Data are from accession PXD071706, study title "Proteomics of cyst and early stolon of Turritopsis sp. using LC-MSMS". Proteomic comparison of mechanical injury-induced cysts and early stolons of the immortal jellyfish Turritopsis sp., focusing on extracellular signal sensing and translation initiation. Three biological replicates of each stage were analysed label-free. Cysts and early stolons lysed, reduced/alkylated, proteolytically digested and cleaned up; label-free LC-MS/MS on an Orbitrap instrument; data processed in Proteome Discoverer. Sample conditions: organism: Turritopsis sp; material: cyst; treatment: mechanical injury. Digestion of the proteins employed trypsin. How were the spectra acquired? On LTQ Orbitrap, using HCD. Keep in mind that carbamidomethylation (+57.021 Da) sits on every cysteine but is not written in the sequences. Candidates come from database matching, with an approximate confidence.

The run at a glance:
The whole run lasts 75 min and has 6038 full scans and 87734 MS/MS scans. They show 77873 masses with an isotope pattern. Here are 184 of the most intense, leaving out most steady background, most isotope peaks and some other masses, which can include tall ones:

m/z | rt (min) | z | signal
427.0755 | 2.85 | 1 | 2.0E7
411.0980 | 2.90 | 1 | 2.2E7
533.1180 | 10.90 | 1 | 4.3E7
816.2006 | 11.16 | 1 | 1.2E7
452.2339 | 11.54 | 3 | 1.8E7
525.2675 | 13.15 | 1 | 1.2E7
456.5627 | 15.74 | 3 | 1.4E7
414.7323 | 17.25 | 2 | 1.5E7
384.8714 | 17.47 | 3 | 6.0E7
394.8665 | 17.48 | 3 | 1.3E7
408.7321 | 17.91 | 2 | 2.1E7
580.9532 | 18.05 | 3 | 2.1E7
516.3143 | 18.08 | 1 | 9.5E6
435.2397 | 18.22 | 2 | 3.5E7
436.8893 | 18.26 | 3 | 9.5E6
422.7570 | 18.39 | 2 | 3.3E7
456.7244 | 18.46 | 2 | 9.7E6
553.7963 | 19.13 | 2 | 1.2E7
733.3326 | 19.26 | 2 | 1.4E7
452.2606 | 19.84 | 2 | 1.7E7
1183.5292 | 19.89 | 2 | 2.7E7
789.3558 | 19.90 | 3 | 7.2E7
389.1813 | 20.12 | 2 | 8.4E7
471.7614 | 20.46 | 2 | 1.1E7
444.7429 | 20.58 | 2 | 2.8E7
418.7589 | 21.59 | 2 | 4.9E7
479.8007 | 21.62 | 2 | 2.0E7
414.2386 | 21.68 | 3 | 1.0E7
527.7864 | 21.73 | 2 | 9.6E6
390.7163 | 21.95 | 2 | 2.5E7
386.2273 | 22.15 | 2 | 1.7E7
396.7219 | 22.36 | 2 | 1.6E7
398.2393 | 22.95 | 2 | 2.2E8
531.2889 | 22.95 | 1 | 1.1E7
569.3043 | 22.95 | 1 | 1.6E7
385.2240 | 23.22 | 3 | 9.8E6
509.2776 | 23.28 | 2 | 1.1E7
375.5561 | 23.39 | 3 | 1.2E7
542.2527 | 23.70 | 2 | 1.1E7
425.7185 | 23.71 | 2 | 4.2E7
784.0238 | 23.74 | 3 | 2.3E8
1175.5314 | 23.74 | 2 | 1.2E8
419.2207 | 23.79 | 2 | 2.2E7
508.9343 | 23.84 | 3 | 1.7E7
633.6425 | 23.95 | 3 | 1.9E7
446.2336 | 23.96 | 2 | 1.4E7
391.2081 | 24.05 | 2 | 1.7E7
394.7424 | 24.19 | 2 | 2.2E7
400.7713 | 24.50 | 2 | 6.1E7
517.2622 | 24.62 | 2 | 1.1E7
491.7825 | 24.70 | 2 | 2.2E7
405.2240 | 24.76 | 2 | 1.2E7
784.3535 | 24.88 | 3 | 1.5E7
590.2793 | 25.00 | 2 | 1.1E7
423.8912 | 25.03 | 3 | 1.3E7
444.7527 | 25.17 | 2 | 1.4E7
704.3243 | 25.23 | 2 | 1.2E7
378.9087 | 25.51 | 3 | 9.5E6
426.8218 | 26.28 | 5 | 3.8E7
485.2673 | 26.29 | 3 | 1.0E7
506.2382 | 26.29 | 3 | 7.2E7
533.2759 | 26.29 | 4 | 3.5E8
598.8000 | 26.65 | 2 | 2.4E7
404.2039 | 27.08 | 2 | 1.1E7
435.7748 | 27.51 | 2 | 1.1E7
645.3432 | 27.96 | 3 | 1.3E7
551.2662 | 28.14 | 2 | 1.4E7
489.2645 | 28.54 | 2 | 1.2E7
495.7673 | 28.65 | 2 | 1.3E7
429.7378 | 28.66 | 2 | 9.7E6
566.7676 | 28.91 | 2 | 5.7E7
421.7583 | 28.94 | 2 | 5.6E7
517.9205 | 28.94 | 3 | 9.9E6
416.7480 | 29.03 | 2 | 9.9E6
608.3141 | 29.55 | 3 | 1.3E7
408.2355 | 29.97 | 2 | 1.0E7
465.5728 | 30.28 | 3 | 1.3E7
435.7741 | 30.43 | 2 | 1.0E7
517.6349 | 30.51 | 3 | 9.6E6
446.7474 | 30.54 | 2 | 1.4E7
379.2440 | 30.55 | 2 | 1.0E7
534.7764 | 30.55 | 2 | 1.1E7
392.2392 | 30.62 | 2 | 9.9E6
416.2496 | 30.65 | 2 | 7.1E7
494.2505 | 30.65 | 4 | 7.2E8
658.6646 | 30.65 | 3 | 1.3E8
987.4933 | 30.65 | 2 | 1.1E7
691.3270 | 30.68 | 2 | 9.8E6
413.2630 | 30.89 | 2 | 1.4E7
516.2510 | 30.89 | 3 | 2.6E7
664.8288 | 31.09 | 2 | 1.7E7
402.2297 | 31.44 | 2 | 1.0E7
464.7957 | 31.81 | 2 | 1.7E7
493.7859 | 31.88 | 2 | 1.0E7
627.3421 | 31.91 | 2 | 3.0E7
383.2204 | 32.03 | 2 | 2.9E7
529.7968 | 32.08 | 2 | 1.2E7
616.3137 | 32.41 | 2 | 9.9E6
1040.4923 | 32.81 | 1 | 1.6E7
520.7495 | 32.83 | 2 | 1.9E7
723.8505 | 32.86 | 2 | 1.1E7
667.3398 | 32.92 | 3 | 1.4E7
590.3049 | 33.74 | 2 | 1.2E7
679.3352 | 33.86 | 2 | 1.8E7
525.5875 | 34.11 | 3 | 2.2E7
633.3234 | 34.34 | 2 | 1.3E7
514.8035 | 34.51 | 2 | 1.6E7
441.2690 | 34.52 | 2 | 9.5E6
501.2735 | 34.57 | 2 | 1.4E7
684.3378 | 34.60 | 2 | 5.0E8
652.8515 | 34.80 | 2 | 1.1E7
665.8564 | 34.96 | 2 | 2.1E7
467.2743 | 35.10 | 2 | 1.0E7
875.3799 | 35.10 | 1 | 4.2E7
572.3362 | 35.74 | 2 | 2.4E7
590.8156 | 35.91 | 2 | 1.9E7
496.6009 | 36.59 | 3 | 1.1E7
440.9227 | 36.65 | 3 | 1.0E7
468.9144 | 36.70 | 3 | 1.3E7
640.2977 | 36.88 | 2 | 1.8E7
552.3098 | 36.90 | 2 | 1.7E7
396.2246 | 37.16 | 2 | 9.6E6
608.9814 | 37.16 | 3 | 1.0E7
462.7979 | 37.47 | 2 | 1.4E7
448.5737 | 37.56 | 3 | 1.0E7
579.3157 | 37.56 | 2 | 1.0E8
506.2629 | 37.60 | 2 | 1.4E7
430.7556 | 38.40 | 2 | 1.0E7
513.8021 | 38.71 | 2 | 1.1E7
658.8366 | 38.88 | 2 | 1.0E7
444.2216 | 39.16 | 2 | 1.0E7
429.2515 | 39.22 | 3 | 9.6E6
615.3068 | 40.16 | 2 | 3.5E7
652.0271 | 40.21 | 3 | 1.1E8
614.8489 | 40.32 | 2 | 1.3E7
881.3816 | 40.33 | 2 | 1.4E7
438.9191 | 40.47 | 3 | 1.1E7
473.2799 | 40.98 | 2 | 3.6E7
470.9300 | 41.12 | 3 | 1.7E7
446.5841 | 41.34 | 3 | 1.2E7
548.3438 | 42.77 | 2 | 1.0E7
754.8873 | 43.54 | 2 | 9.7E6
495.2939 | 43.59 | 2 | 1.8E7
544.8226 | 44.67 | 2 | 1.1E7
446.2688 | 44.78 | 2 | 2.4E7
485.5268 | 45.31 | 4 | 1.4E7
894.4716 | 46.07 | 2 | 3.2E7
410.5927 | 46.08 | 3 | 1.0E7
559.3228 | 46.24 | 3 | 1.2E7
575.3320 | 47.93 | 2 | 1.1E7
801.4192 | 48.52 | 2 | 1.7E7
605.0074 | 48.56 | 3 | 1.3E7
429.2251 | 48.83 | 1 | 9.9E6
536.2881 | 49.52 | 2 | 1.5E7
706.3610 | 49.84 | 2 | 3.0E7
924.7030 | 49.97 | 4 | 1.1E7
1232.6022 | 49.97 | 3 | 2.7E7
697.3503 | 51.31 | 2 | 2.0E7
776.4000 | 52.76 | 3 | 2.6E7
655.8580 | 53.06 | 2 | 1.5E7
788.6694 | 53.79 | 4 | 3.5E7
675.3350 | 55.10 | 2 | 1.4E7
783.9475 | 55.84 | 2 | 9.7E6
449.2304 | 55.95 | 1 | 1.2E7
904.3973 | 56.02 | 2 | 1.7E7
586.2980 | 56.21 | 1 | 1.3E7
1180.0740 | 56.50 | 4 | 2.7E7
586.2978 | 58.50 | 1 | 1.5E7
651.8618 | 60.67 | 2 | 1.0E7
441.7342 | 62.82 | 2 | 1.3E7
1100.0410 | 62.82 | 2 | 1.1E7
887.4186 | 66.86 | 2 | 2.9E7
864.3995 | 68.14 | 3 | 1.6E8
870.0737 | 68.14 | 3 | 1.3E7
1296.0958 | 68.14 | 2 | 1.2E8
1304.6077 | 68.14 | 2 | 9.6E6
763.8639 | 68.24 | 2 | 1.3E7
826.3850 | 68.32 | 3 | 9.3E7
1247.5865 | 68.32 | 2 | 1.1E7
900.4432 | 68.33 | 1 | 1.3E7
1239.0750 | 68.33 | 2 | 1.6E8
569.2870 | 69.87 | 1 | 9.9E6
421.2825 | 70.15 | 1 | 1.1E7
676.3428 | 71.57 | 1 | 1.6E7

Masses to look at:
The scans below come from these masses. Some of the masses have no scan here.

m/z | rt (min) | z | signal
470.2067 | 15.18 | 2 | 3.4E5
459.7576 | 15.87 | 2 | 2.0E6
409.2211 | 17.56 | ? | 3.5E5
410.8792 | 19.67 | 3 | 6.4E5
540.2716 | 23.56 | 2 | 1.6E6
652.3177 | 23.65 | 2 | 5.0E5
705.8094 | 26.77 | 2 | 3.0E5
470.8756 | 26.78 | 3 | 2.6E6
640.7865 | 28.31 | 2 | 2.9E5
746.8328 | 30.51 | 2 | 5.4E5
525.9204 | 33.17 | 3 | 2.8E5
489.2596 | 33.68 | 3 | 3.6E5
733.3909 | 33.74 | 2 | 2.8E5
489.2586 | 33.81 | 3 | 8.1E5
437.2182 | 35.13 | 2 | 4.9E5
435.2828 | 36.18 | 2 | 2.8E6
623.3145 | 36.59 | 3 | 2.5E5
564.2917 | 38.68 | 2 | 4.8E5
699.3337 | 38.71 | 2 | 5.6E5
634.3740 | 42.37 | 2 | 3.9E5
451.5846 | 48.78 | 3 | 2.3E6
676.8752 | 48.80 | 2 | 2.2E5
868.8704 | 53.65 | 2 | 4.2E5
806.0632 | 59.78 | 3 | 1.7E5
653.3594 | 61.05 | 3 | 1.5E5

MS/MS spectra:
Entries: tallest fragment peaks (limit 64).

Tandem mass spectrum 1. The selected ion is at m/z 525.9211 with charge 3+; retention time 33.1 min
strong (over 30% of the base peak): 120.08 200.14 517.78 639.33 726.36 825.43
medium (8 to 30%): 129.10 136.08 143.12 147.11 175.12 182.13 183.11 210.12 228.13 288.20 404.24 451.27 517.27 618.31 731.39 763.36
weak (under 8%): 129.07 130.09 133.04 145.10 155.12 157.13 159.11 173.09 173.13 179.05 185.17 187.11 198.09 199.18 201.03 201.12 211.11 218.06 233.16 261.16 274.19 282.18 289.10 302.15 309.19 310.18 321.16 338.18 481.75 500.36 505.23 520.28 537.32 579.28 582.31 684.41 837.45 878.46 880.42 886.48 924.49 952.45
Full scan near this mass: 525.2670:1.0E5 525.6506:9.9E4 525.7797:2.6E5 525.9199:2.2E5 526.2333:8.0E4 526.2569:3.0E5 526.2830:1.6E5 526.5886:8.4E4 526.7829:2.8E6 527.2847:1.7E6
Putative peptide: GCAIQCAMLSHTVK
ID confidence: very likely, 90%
Interpreted peaks:
y1-H2O+	129.10
y1-NH3+	130.09
immonium C(cam)	133.04
y1+	147.11
b2+	218.06
b3+	289.10
y10-NH3++	579.28
y6+	684.41
y8+	886.48

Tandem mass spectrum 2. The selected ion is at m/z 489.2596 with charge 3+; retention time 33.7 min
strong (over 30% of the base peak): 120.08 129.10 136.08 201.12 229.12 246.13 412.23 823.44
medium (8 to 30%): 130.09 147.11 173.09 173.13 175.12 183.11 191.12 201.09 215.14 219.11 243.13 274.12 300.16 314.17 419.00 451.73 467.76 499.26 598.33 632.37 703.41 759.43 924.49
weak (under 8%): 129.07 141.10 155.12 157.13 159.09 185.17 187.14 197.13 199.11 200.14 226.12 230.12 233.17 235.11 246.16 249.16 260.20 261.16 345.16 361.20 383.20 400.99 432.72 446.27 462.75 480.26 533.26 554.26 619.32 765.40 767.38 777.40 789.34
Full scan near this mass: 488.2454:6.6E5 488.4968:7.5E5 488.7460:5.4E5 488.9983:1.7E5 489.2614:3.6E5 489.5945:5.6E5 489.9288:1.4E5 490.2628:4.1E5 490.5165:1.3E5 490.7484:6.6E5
Putative peptide: DLAEITPQVSHAGK
ID confidence: near certain, 99%
Interpreted peaks:
y1-H2O+	129.10
y1-NH3+	130.09
y1+	147.11
a2+	201.12
b2+	229.12
b3+	300.16
int. LAE	314.17
y4+	412.23
y9++	462.75
y5+	499.26
y6+	598.33
y8+	823.44
y9+	924.49

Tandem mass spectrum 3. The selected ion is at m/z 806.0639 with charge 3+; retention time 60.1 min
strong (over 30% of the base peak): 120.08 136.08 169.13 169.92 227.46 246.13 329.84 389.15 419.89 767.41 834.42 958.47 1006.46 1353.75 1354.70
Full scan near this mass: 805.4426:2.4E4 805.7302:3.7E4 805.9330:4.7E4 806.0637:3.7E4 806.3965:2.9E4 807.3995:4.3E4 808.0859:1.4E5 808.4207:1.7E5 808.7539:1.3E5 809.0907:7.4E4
Putative peptide: none found

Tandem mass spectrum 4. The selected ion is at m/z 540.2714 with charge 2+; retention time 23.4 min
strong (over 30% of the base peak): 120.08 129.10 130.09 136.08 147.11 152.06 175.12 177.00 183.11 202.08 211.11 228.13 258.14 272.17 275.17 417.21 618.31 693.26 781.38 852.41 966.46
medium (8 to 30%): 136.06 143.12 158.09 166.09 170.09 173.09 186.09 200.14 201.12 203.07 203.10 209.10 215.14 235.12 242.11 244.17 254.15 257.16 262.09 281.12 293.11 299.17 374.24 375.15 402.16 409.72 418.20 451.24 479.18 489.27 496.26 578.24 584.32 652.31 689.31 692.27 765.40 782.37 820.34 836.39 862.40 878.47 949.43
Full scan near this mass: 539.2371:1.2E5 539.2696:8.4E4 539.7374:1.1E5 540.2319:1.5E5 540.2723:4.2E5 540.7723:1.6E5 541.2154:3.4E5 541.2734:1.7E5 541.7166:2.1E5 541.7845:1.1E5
Putative peptide: INAYEDVQK
ID confidence: near certain, 99%
Interpreted peaks:
y1-H2O+	129.10
y1-NH3+	130.09
immonium Y	136.08
y1+	147.11
a2+	200.14
b2-NH3+	211.11
b2+	228.13
y2-H2O+	257.16
y2-NH3+	258.14
y2+	275.17
b3+	299.17
y3+	374.24
y7-NH3++	418.20
int. AYED	479.18
y4+	489.27
y5+	618.31
y6+	781.38
y7+	852.41
y8-NH3+	949.43
y8+	966.46

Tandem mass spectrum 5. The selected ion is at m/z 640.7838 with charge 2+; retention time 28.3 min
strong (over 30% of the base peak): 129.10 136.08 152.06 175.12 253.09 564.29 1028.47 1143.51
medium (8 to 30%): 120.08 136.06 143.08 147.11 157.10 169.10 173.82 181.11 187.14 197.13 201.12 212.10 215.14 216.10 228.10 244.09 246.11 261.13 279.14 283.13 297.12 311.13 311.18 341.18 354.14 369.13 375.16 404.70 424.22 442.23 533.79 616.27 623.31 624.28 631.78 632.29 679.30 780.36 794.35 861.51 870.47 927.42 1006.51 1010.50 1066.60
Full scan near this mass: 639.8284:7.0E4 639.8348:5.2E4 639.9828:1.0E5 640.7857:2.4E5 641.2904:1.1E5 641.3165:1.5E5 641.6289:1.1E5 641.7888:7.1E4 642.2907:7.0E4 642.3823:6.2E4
Putative peptide: HDTFTDQFNR
ID confidence: near certain, 99%
Interpreted peaks:
immonium F	120.08
y1+	175.12
b2+	253.09
b3+	354.14
y4+	564.29
parent-H2O++	631.78
y6+	780.36
y7+	927.42
y8+	1028.47
y9+	1143.51

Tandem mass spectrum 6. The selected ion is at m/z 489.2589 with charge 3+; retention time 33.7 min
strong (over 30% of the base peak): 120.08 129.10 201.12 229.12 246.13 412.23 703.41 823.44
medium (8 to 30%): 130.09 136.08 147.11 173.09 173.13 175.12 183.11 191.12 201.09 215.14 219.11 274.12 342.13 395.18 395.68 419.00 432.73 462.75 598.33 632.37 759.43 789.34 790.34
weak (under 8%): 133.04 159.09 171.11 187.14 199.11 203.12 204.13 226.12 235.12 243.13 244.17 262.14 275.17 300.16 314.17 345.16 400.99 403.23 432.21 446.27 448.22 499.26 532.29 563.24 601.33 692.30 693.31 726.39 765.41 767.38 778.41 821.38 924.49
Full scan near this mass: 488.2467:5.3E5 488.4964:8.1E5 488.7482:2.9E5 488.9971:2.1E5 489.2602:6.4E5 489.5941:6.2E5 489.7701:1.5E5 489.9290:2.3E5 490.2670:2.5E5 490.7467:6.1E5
The same precursor as scan 2 and at about the same time. Shared peaks include scan 2's b2+, b3+, y1+, y5+, y6+, y8+, y9+ and y9++.
Putative peptide: DLAEITPQVSHAGK
ID confidence: near certain, 99%
Interpreted peaks:
y1-H2O+	129.10
y1-NH3+	130.09
y1+	147.11
a2+	201.12
y2+	204.13
b2+	229.12
y3+	275.17
b3+	300.16
int. LAE	314.17
y8-H2O++	403.23
y9++	462.75
y5+	499.26
y6+	598.33
y7+	726.39
y8+	823.44
y9+	924.49

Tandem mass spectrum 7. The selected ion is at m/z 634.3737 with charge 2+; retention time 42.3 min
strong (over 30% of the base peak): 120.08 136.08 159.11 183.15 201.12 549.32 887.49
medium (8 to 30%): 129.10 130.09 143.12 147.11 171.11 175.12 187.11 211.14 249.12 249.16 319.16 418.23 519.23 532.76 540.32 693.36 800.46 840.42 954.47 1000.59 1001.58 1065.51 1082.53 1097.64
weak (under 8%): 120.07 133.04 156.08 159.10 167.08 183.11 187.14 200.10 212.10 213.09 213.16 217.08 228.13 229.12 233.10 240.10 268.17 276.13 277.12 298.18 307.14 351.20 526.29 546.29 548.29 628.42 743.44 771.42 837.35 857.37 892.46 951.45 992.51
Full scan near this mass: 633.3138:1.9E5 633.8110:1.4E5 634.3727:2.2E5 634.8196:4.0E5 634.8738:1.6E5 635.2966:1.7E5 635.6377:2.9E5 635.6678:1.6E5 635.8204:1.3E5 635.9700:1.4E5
Putative peptide: AVPLSGDQVLLR
ID confidence: near certain, 98%
Interpreted peaks:
a2+	143.12
b2+	171.11
y1+	175.12
b3+	268.17
y10-H2O++	540.32
y10++	549.32
y5+	628.42
y6+	743.44
y7+	800.46
y8+	887.49
y9+	1000.59
y10+	1097.64

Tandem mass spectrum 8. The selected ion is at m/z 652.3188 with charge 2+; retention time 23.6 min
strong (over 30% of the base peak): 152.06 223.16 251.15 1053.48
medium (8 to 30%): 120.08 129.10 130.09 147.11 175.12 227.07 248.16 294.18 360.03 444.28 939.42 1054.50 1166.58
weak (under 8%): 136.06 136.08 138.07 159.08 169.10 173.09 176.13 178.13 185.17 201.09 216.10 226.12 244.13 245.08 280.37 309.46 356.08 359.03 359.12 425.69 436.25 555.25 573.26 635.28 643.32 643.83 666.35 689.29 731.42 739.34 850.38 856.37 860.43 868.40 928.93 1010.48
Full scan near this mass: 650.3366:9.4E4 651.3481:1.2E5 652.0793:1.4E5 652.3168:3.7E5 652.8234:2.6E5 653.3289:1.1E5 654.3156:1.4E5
Putative peptide: none found

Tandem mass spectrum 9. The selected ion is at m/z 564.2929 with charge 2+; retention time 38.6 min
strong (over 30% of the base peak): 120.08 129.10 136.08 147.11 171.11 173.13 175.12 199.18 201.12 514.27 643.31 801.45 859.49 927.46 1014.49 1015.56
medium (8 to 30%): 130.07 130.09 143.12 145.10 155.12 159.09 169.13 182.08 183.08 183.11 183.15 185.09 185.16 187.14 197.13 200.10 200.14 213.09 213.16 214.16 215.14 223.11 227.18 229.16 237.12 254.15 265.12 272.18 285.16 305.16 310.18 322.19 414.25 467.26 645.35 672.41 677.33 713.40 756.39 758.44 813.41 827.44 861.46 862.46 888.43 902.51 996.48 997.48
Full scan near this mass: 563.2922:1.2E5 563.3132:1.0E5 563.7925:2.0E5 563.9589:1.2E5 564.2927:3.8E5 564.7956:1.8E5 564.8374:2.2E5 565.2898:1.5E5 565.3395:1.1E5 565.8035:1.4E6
Putative peptide: LSNGLEGFYK
ID confidence: near certain, 99%
Interpreted peaks:
immonium F	120.08
y1-H2O+	129.10
y1-NH3+	130.09
immonium Y	136.08
int. GL-CO	143.12
y1+	147.11
int. GL	171.11
a2+	173.13
b2-H2O+	183.11
b2+	201.12
int. NGL	285.16
y2+	310.18
b5-H2O+	467.26
y4+	514.27
y5+	643.31
y6+	756.39
y7+	813.41
y8+	927.46
y9-H2O+	996.48
y9+	1014.49

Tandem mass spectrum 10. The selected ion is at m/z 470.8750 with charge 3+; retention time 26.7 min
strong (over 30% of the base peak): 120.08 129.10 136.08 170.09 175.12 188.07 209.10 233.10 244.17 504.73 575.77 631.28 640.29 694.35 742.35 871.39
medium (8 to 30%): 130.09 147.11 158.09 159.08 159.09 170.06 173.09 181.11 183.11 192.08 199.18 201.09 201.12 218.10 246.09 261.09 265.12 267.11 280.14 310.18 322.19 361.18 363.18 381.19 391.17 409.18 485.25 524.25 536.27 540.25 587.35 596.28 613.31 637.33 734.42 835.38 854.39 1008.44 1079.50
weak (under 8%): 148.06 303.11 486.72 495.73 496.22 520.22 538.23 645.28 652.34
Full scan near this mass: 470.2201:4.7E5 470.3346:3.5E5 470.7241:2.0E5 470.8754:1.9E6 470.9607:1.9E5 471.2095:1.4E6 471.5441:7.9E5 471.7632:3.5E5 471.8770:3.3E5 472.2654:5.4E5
Putative peptide: MEAAHEEQYFR
ID confidence: near certain, 99%
Interpreted peaks:
immonium F	120.08
immonium Y	136.08
y1-NH3+	158.09
int. EA-CO	173.09
y1+	175.12
int. AH-CO	181.11
int. EA	201.09
int. AH	209.10
a2+	233.10
b2+	261.09
int. HE	267.11
int. AAH	280.14
y2+	322.19
int. EAAH	409.18
y3+	485.25
y7-H2O++	495.73
y7-NH3++	496.22
y7++	504.73
y8++	540.25
y9++	575.77
y4-NH3+	596.28
y4+	613.31
y10-H2O++	631.28
y10++	640.29
y5+	742.35
y6+	871.39
y7+	1008.44
y8+	1079.50

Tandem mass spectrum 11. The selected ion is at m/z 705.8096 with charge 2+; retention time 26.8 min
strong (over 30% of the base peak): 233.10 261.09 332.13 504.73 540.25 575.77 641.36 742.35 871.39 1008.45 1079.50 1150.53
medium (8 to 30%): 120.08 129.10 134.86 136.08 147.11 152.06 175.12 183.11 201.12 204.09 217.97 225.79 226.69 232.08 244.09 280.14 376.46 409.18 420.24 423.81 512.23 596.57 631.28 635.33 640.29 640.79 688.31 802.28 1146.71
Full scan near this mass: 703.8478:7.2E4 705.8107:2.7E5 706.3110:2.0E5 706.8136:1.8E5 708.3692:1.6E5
Same neutral mass as scan 10, in a different charge state and at about the same time. Recurring here: that scan's y5+, y6+, y7+, y7++, y8+, y8++, y9++ and y10++.
Putative peptide: MEAAHEEQYFR
ID confidence: near certain, 99%
Interpreted peaks:
immonium F	120.08
immonium Y	136.08
y1+	175.12
a2+	233.10
b2+	261.09
int. AAH	280.14
b3+	332.13
int. EAAH	409.18
y7++	504.73
y8++	540.25
y9++	575.77
y10-H2O++	631.28
y10++	640.29
y10++ iso1	640.79
y5+	742.35
y6+	871.39
y7+	1008.45
y8+	1079.50
y9+	1150.53

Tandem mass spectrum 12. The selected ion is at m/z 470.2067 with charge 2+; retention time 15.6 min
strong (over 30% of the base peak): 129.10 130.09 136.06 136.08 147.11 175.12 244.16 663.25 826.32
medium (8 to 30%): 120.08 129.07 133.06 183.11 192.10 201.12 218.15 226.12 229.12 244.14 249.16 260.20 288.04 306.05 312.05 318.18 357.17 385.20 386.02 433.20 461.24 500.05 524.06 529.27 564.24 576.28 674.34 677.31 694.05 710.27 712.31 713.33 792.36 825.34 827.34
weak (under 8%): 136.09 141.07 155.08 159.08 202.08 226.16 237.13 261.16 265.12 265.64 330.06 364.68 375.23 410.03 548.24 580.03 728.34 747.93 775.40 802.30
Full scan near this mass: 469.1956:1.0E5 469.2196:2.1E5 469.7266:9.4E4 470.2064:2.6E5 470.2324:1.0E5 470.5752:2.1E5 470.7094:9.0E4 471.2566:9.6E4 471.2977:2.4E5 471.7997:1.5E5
Putative peptide: IYDDDGNK
ID confidence: near certain, 98%
Interpreted peaks:
y1-H2O+	129.10
y1-NH3+	130.09
immonium Y	136.08
y1+	147.11
a2+	249.16
y2+	261.16
y3+	318.18
y4+	433.20
y5+	548.24
y6+	663.25
y7+	826.32

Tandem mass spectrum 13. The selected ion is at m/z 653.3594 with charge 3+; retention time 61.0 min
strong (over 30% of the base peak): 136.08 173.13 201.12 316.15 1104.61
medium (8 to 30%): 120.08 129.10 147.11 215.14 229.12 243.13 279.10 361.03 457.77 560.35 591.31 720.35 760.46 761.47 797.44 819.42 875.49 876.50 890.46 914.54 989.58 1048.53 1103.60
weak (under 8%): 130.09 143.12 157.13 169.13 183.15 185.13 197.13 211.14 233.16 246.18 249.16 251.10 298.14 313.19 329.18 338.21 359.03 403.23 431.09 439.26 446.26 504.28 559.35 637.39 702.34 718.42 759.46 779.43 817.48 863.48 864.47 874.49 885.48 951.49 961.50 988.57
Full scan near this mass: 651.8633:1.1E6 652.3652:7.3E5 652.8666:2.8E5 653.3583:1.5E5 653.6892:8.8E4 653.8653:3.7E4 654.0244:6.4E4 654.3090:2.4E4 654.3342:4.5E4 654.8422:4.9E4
Putative peptide: ELLELQALSAAVESTGQAK
ID confidence: near certain, 99%
Interpreted peaks:
y1-H2O+	129.10
y1-NH3+	130.09
y1+	147.11
y2-NH3+	201.12
a2+	215.14
b2+	243.13
int. LQA	313.19
y3-NH3+	329.18
b3-H2O+	338.21
y4+	403.23
y5+	504.28
y6+	591.31
y7-H2O+	702.34
y7+	720.35
b7-H2O+	779.43
b7+	797.44
y8+	819.42
y9+	890.46
y10+	961.50
y11+	1048.53
Probable co-eluting peptide: SLDLDSIIAEVK (2+, m/z 651.86): y2+ 246.18, b3+ 316.15, y4+ 446.26, y5+ 559.35, y7+ 759.46, y8+ 874.49

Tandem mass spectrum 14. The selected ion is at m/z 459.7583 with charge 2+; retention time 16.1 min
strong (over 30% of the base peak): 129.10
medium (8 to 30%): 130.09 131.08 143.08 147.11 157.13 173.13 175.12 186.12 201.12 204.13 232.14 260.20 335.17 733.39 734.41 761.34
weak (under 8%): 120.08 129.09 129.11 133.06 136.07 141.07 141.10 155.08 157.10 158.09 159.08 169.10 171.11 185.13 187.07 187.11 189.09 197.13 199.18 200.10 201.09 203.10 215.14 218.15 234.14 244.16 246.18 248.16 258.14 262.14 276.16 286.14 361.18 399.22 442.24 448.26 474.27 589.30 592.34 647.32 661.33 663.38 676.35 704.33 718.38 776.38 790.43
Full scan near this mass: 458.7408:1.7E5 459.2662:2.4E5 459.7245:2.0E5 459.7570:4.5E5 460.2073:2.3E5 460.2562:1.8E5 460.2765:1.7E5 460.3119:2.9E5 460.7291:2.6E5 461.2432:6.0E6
Putative peptide: GKGEVLMGK
ID confidence: near certain, 98%
Interpreted peaks:
y1-H2O+	129.10
y1-NH3+	130.09
y1+	147.11
b2-NH3+	169.10
b2+	186.12
y2-NH3+	187.11
y2+	204.13
int. GEV	286.14
y3+	335.17
int. GEVL	399.22
y4+	448.26
y7+	733.39

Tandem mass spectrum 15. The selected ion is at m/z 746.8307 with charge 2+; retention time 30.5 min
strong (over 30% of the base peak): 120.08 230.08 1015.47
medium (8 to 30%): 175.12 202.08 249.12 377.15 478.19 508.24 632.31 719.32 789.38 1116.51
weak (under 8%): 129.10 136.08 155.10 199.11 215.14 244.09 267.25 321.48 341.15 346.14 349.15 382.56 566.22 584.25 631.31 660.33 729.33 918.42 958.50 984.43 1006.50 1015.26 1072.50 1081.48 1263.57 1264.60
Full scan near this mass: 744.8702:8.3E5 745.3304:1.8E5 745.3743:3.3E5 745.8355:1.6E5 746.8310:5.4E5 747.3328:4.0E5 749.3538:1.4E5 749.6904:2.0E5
Putative peptide: NDFTPEEEEQVR
ID confidence: near certain, 99%
Interpreted peaks:
immonium F	120.08
y1+	175.12
int. TP	199.11
a2+	202.08
b2+	230.08
int. FT	249.12
a3+	349.15
b3+	377.15
b4+	478.19
y8++	508.24
y10++	632.31
y5+	660.33
y6+	789.38
y7+	918.42
y8+	1015.47
y9+	1116.51
y10+	1263.57

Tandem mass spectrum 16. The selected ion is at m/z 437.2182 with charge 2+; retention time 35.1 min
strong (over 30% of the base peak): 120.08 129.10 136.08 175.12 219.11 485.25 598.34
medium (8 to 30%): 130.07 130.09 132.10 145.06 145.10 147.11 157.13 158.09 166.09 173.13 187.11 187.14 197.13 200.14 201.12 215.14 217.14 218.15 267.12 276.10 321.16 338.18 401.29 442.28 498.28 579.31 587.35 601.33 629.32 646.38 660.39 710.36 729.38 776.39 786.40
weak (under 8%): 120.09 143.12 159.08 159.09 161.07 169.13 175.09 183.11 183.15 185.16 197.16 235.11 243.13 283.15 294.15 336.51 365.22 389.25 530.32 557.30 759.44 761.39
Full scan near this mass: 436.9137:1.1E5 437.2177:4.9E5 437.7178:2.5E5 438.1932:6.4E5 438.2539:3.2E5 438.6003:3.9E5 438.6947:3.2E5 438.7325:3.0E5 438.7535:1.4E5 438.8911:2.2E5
Putative peptide: SGMIFYR
ID confidence: very likely, 95%
Interpreted peaks:
immonium F	120.08
immonium Y	136.08
b2+	145.06
y1-NH3+	158.09
y1+	175.12
b3+	276.10
y2-NH3+	321.16
y2+	338.18
y3+	485.25
y4+	598.34
y5+	729.38
y6+	786.40

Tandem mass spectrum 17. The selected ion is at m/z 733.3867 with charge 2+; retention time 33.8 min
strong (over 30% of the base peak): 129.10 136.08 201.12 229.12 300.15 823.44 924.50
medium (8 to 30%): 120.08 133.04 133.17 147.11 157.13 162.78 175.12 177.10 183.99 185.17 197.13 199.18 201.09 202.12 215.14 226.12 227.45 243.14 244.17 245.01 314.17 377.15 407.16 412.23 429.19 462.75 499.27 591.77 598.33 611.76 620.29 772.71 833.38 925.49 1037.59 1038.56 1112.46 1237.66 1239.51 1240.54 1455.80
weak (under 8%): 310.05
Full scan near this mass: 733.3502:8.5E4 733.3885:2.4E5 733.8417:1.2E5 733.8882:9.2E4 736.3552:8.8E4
Same neutral mass as scan 2, in a different charge state and at about the same time. Recurring here: that scan's b3+, y1+, y4+, y5+, y6+, y8+, y9+ and y9++.
Putative peptide: DLAEITPQVSHAGK
ID confidence: near certain, 99%
Interpreted peaks:
y1-H2O+	129.10
y1+	147.11
int. IT-H2O	197.13
int. AE	201.09
a2+	201.12
int. IT	215.14
int. PQ	226.12
b2+	229.12
int. EI	243.14
b3+	300.15
int. LAE	314.17
y4+	412.23
b4+	429.19
y9++	462.75
y5+	499.27
y6+	598.33
y8+	823.44
y9+	924.50
y10+	1037.59
y12+	1237.66

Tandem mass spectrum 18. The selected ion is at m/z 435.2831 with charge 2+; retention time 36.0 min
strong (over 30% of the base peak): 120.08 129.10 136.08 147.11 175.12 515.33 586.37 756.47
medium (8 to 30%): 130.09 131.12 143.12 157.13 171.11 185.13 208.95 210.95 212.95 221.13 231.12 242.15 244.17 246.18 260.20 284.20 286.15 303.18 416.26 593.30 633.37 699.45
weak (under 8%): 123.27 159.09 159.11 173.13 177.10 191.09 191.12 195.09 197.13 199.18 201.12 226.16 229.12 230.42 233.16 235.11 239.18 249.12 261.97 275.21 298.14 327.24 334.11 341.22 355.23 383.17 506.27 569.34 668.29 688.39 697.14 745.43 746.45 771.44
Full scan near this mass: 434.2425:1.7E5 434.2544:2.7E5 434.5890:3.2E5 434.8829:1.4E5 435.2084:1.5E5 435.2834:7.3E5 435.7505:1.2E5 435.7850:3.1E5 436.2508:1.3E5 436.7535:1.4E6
Putative peptide: IGLAVIQR
ID confidence: near certain, 99%
Interpreted peaks:
a2+	143.12
int. LA-CO	157.13
b2+	171.11
y1+	175.12
int. LA	185.13
int. IQ	242.15
b3+	284.20
y2-NH3+	286.15
y2+	303.18
int. VIQ	341.22
b4+	355.23
y3+	416.26
y4+	515.33
y5-NH3+	569.34
y5+	586.37
y6+	699.45
y7+	756.47

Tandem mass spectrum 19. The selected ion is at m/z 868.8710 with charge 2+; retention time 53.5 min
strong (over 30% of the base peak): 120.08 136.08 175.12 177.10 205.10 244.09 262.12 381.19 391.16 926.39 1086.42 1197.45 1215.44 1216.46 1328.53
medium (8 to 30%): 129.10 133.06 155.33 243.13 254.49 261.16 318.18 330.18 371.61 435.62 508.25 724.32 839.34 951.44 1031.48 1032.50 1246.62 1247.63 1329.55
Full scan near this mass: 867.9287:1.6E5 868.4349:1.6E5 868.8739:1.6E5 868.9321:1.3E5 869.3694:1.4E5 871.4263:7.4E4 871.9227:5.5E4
Putative peptide: GFGFLECSSEDFADR
ID confidence: near certain, 99%
Interpreted peaks:
immonium F	120.08
y1+	175.12
a2+	177.10
b2+	205.10
int. LE	243.13
int. FL	261.16
b3+	262.12
int. GFL	318.18
y4+	508.25
y7+	839.34
y8+	926.39
y9+	1086.42
y10-H2O+	1197.45
y10+	1215.44
y11+	1328.53

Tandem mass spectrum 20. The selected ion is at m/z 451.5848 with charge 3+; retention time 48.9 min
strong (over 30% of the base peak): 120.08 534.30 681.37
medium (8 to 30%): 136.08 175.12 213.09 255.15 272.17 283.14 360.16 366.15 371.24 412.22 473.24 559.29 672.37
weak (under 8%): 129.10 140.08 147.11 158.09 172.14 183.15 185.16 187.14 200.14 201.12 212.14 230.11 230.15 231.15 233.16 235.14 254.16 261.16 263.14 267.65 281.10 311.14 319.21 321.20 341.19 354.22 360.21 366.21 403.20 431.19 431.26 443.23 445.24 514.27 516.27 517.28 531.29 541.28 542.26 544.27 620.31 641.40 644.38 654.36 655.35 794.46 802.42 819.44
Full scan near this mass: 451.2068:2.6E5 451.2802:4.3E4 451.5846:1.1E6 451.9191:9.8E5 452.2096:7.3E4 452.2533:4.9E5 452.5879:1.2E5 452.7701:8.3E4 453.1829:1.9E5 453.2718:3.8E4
Putative peptide: KAPDFLFYVPR
ID confidence: near certain, 99%
Interpreted peaks:
immonium F	120.08
immonium Y	136.08
y1-NH3+	158.09
a2+	172.14
y1+	175.12
b2+	200.14
int. PD	213.09
int. FL-CO	233.16
int. YV-CO	235.14
y2-H2O+	254.16
y2-NH3+	255.15
int. FL	261.16
int. YV	263.14
y4++	267.65
y2+	272.17
int. FY-CO	283.14
int. FY	311.14
y5++	341.19
y3-NH3+	354.22
int. PDF	360.16
y3+	371.24
b4+	412.22
int. APDF	431.19
int. PDFL	473.24
y4-NH3+	517.28
a5+	531.29
y4+	534.30
b5-NH3+	542.26
b5+	559.29
int. PDFLF	620.31
a6+	644.38
b6-H2O+	654.36
b6-NH3+	655.35
b6+	672.37
y5+	681.37
y6+	794.46
b7+	819.44

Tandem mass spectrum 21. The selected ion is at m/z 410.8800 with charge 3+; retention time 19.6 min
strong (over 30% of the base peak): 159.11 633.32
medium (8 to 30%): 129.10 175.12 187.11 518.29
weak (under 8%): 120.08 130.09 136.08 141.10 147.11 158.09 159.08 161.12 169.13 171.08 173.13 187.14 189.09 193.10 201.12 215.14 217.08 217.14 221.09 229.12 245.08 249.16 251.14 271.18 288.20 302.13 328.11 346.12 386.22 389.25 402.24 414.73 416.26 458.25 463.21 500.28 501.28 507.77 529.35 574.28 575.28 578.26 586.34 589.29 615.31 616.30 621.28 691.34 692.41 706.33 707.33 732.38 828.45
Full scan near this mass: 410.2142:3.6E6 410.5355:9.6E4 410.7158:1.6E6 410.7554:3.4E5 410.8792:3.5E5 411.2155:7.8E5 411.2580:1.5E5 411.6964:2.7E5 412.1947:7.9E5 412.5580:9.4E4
Putative peptide: SEVSGGGAKPWR
ID confidence: very likely, 90%
Interpreted peaks:
y1-NH3+	158.09
y1+	175.12
a2+	189.09
b2+	217.08
y8++	414.73
y3+	458.25
y10++	507.77
y4+	586.34
y8+	828.45

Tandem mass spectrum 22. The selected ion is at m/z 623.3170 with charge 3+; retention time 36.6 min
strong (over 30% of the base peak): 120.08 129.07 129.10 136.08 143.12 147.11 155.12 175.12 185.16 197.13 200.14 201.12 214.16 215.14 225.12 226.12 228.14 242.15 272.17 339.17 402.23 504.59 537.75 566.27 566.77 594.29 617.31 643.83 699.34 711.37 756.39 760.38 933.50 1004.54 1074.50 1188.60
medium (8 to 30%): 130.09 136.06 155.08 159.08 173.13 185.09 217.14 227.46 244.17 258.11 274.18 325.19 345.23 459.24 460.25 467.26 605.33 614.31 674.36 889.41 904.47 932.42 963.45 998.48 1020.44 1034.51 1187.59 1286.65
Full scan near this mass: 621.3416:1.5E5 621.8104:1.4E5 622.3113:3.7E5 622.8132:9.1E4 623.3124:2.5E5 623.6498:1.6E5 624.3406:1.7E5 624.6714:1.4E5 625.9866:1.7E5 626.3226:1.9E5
Putative peptide: unassigned

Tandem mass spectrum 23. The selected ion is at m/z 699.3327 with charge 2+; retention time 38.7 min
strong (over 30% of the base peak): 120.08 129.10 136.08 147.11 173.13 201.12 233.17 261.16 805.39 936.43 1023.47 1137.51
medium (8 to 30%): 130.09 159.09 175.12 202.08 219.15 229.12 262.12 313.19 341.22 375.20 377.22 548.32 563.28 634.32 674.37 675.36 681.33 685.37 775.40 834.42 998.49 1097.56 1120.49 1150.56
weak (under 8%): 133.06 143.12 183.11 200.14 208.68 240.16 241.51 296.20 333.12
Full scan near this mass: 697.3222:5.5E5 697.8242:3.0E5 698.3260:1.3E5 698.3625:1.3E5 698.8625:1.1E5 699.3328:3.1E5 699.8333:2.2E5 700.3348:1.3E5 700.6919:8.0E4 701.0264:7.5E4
Putative peptide: LFNSMGNAGEMVK
ID confidence: near certain, 99%
Interpreted peaks:
immonium F	120.08
y1-H2O+	129.10
y1-NH3+	130.09
y1+	147.11
int. NS	202.08
a2+	233.17
b2+	261.16
int. FN	262.12
b3+	375.20
y3+	377.22
y5+	563.28
y6+	634.32
y8+	805.39
y9+	936.43
y10+	1023.47
y11-NH3+	1120.49
y11+	1137.51

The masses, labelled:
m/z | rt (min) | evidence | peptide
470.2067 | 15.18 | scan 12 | IYDDDGNK
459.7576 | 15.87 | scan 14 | GKGEVLMGK
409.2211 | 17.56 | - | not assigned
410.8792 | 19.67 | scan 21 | SEVSGGGAKPWR
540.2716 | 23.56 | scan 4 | INAYEDVQK
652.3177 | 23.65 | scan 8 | not assigned
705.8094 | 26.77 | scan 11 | MEAAHEEQYFR
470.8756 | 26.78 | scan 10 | MEAAHEEQYFR
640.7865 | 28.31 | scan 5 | HDTFTDQFNR
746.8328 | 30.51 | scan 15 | NDFTPEEEEQVR
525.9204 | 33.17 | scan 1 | GCAIQCAMLSHTVK
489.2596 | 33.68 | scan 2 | DLAEITPQVSHAGK
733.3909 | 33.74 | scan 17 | DLAEITPQVSHAGK
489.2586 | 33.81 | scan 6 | DLAEITPQVSHAGK
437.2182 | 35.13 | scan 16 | SGMIFYR
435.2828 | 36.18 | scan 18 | IGLAVIQR
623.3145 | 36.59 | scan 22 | not assigned
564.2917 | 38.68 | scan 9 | LSNGLEGFYK
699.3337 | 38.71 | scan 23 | LFNSMGNAGEMVK
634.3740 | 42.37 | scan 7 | AVPLSGDQVLLR
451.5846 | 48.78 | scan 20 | KAPDFLFYVPR
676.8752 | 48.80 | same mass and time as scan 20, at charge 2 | KAPDFLFYVPR
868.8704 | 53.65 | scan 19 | GFGFLECSSEDFADR
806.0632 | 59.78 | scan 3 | not assigned
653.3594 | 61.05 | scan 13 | ELLELQALSAAVESTGQAK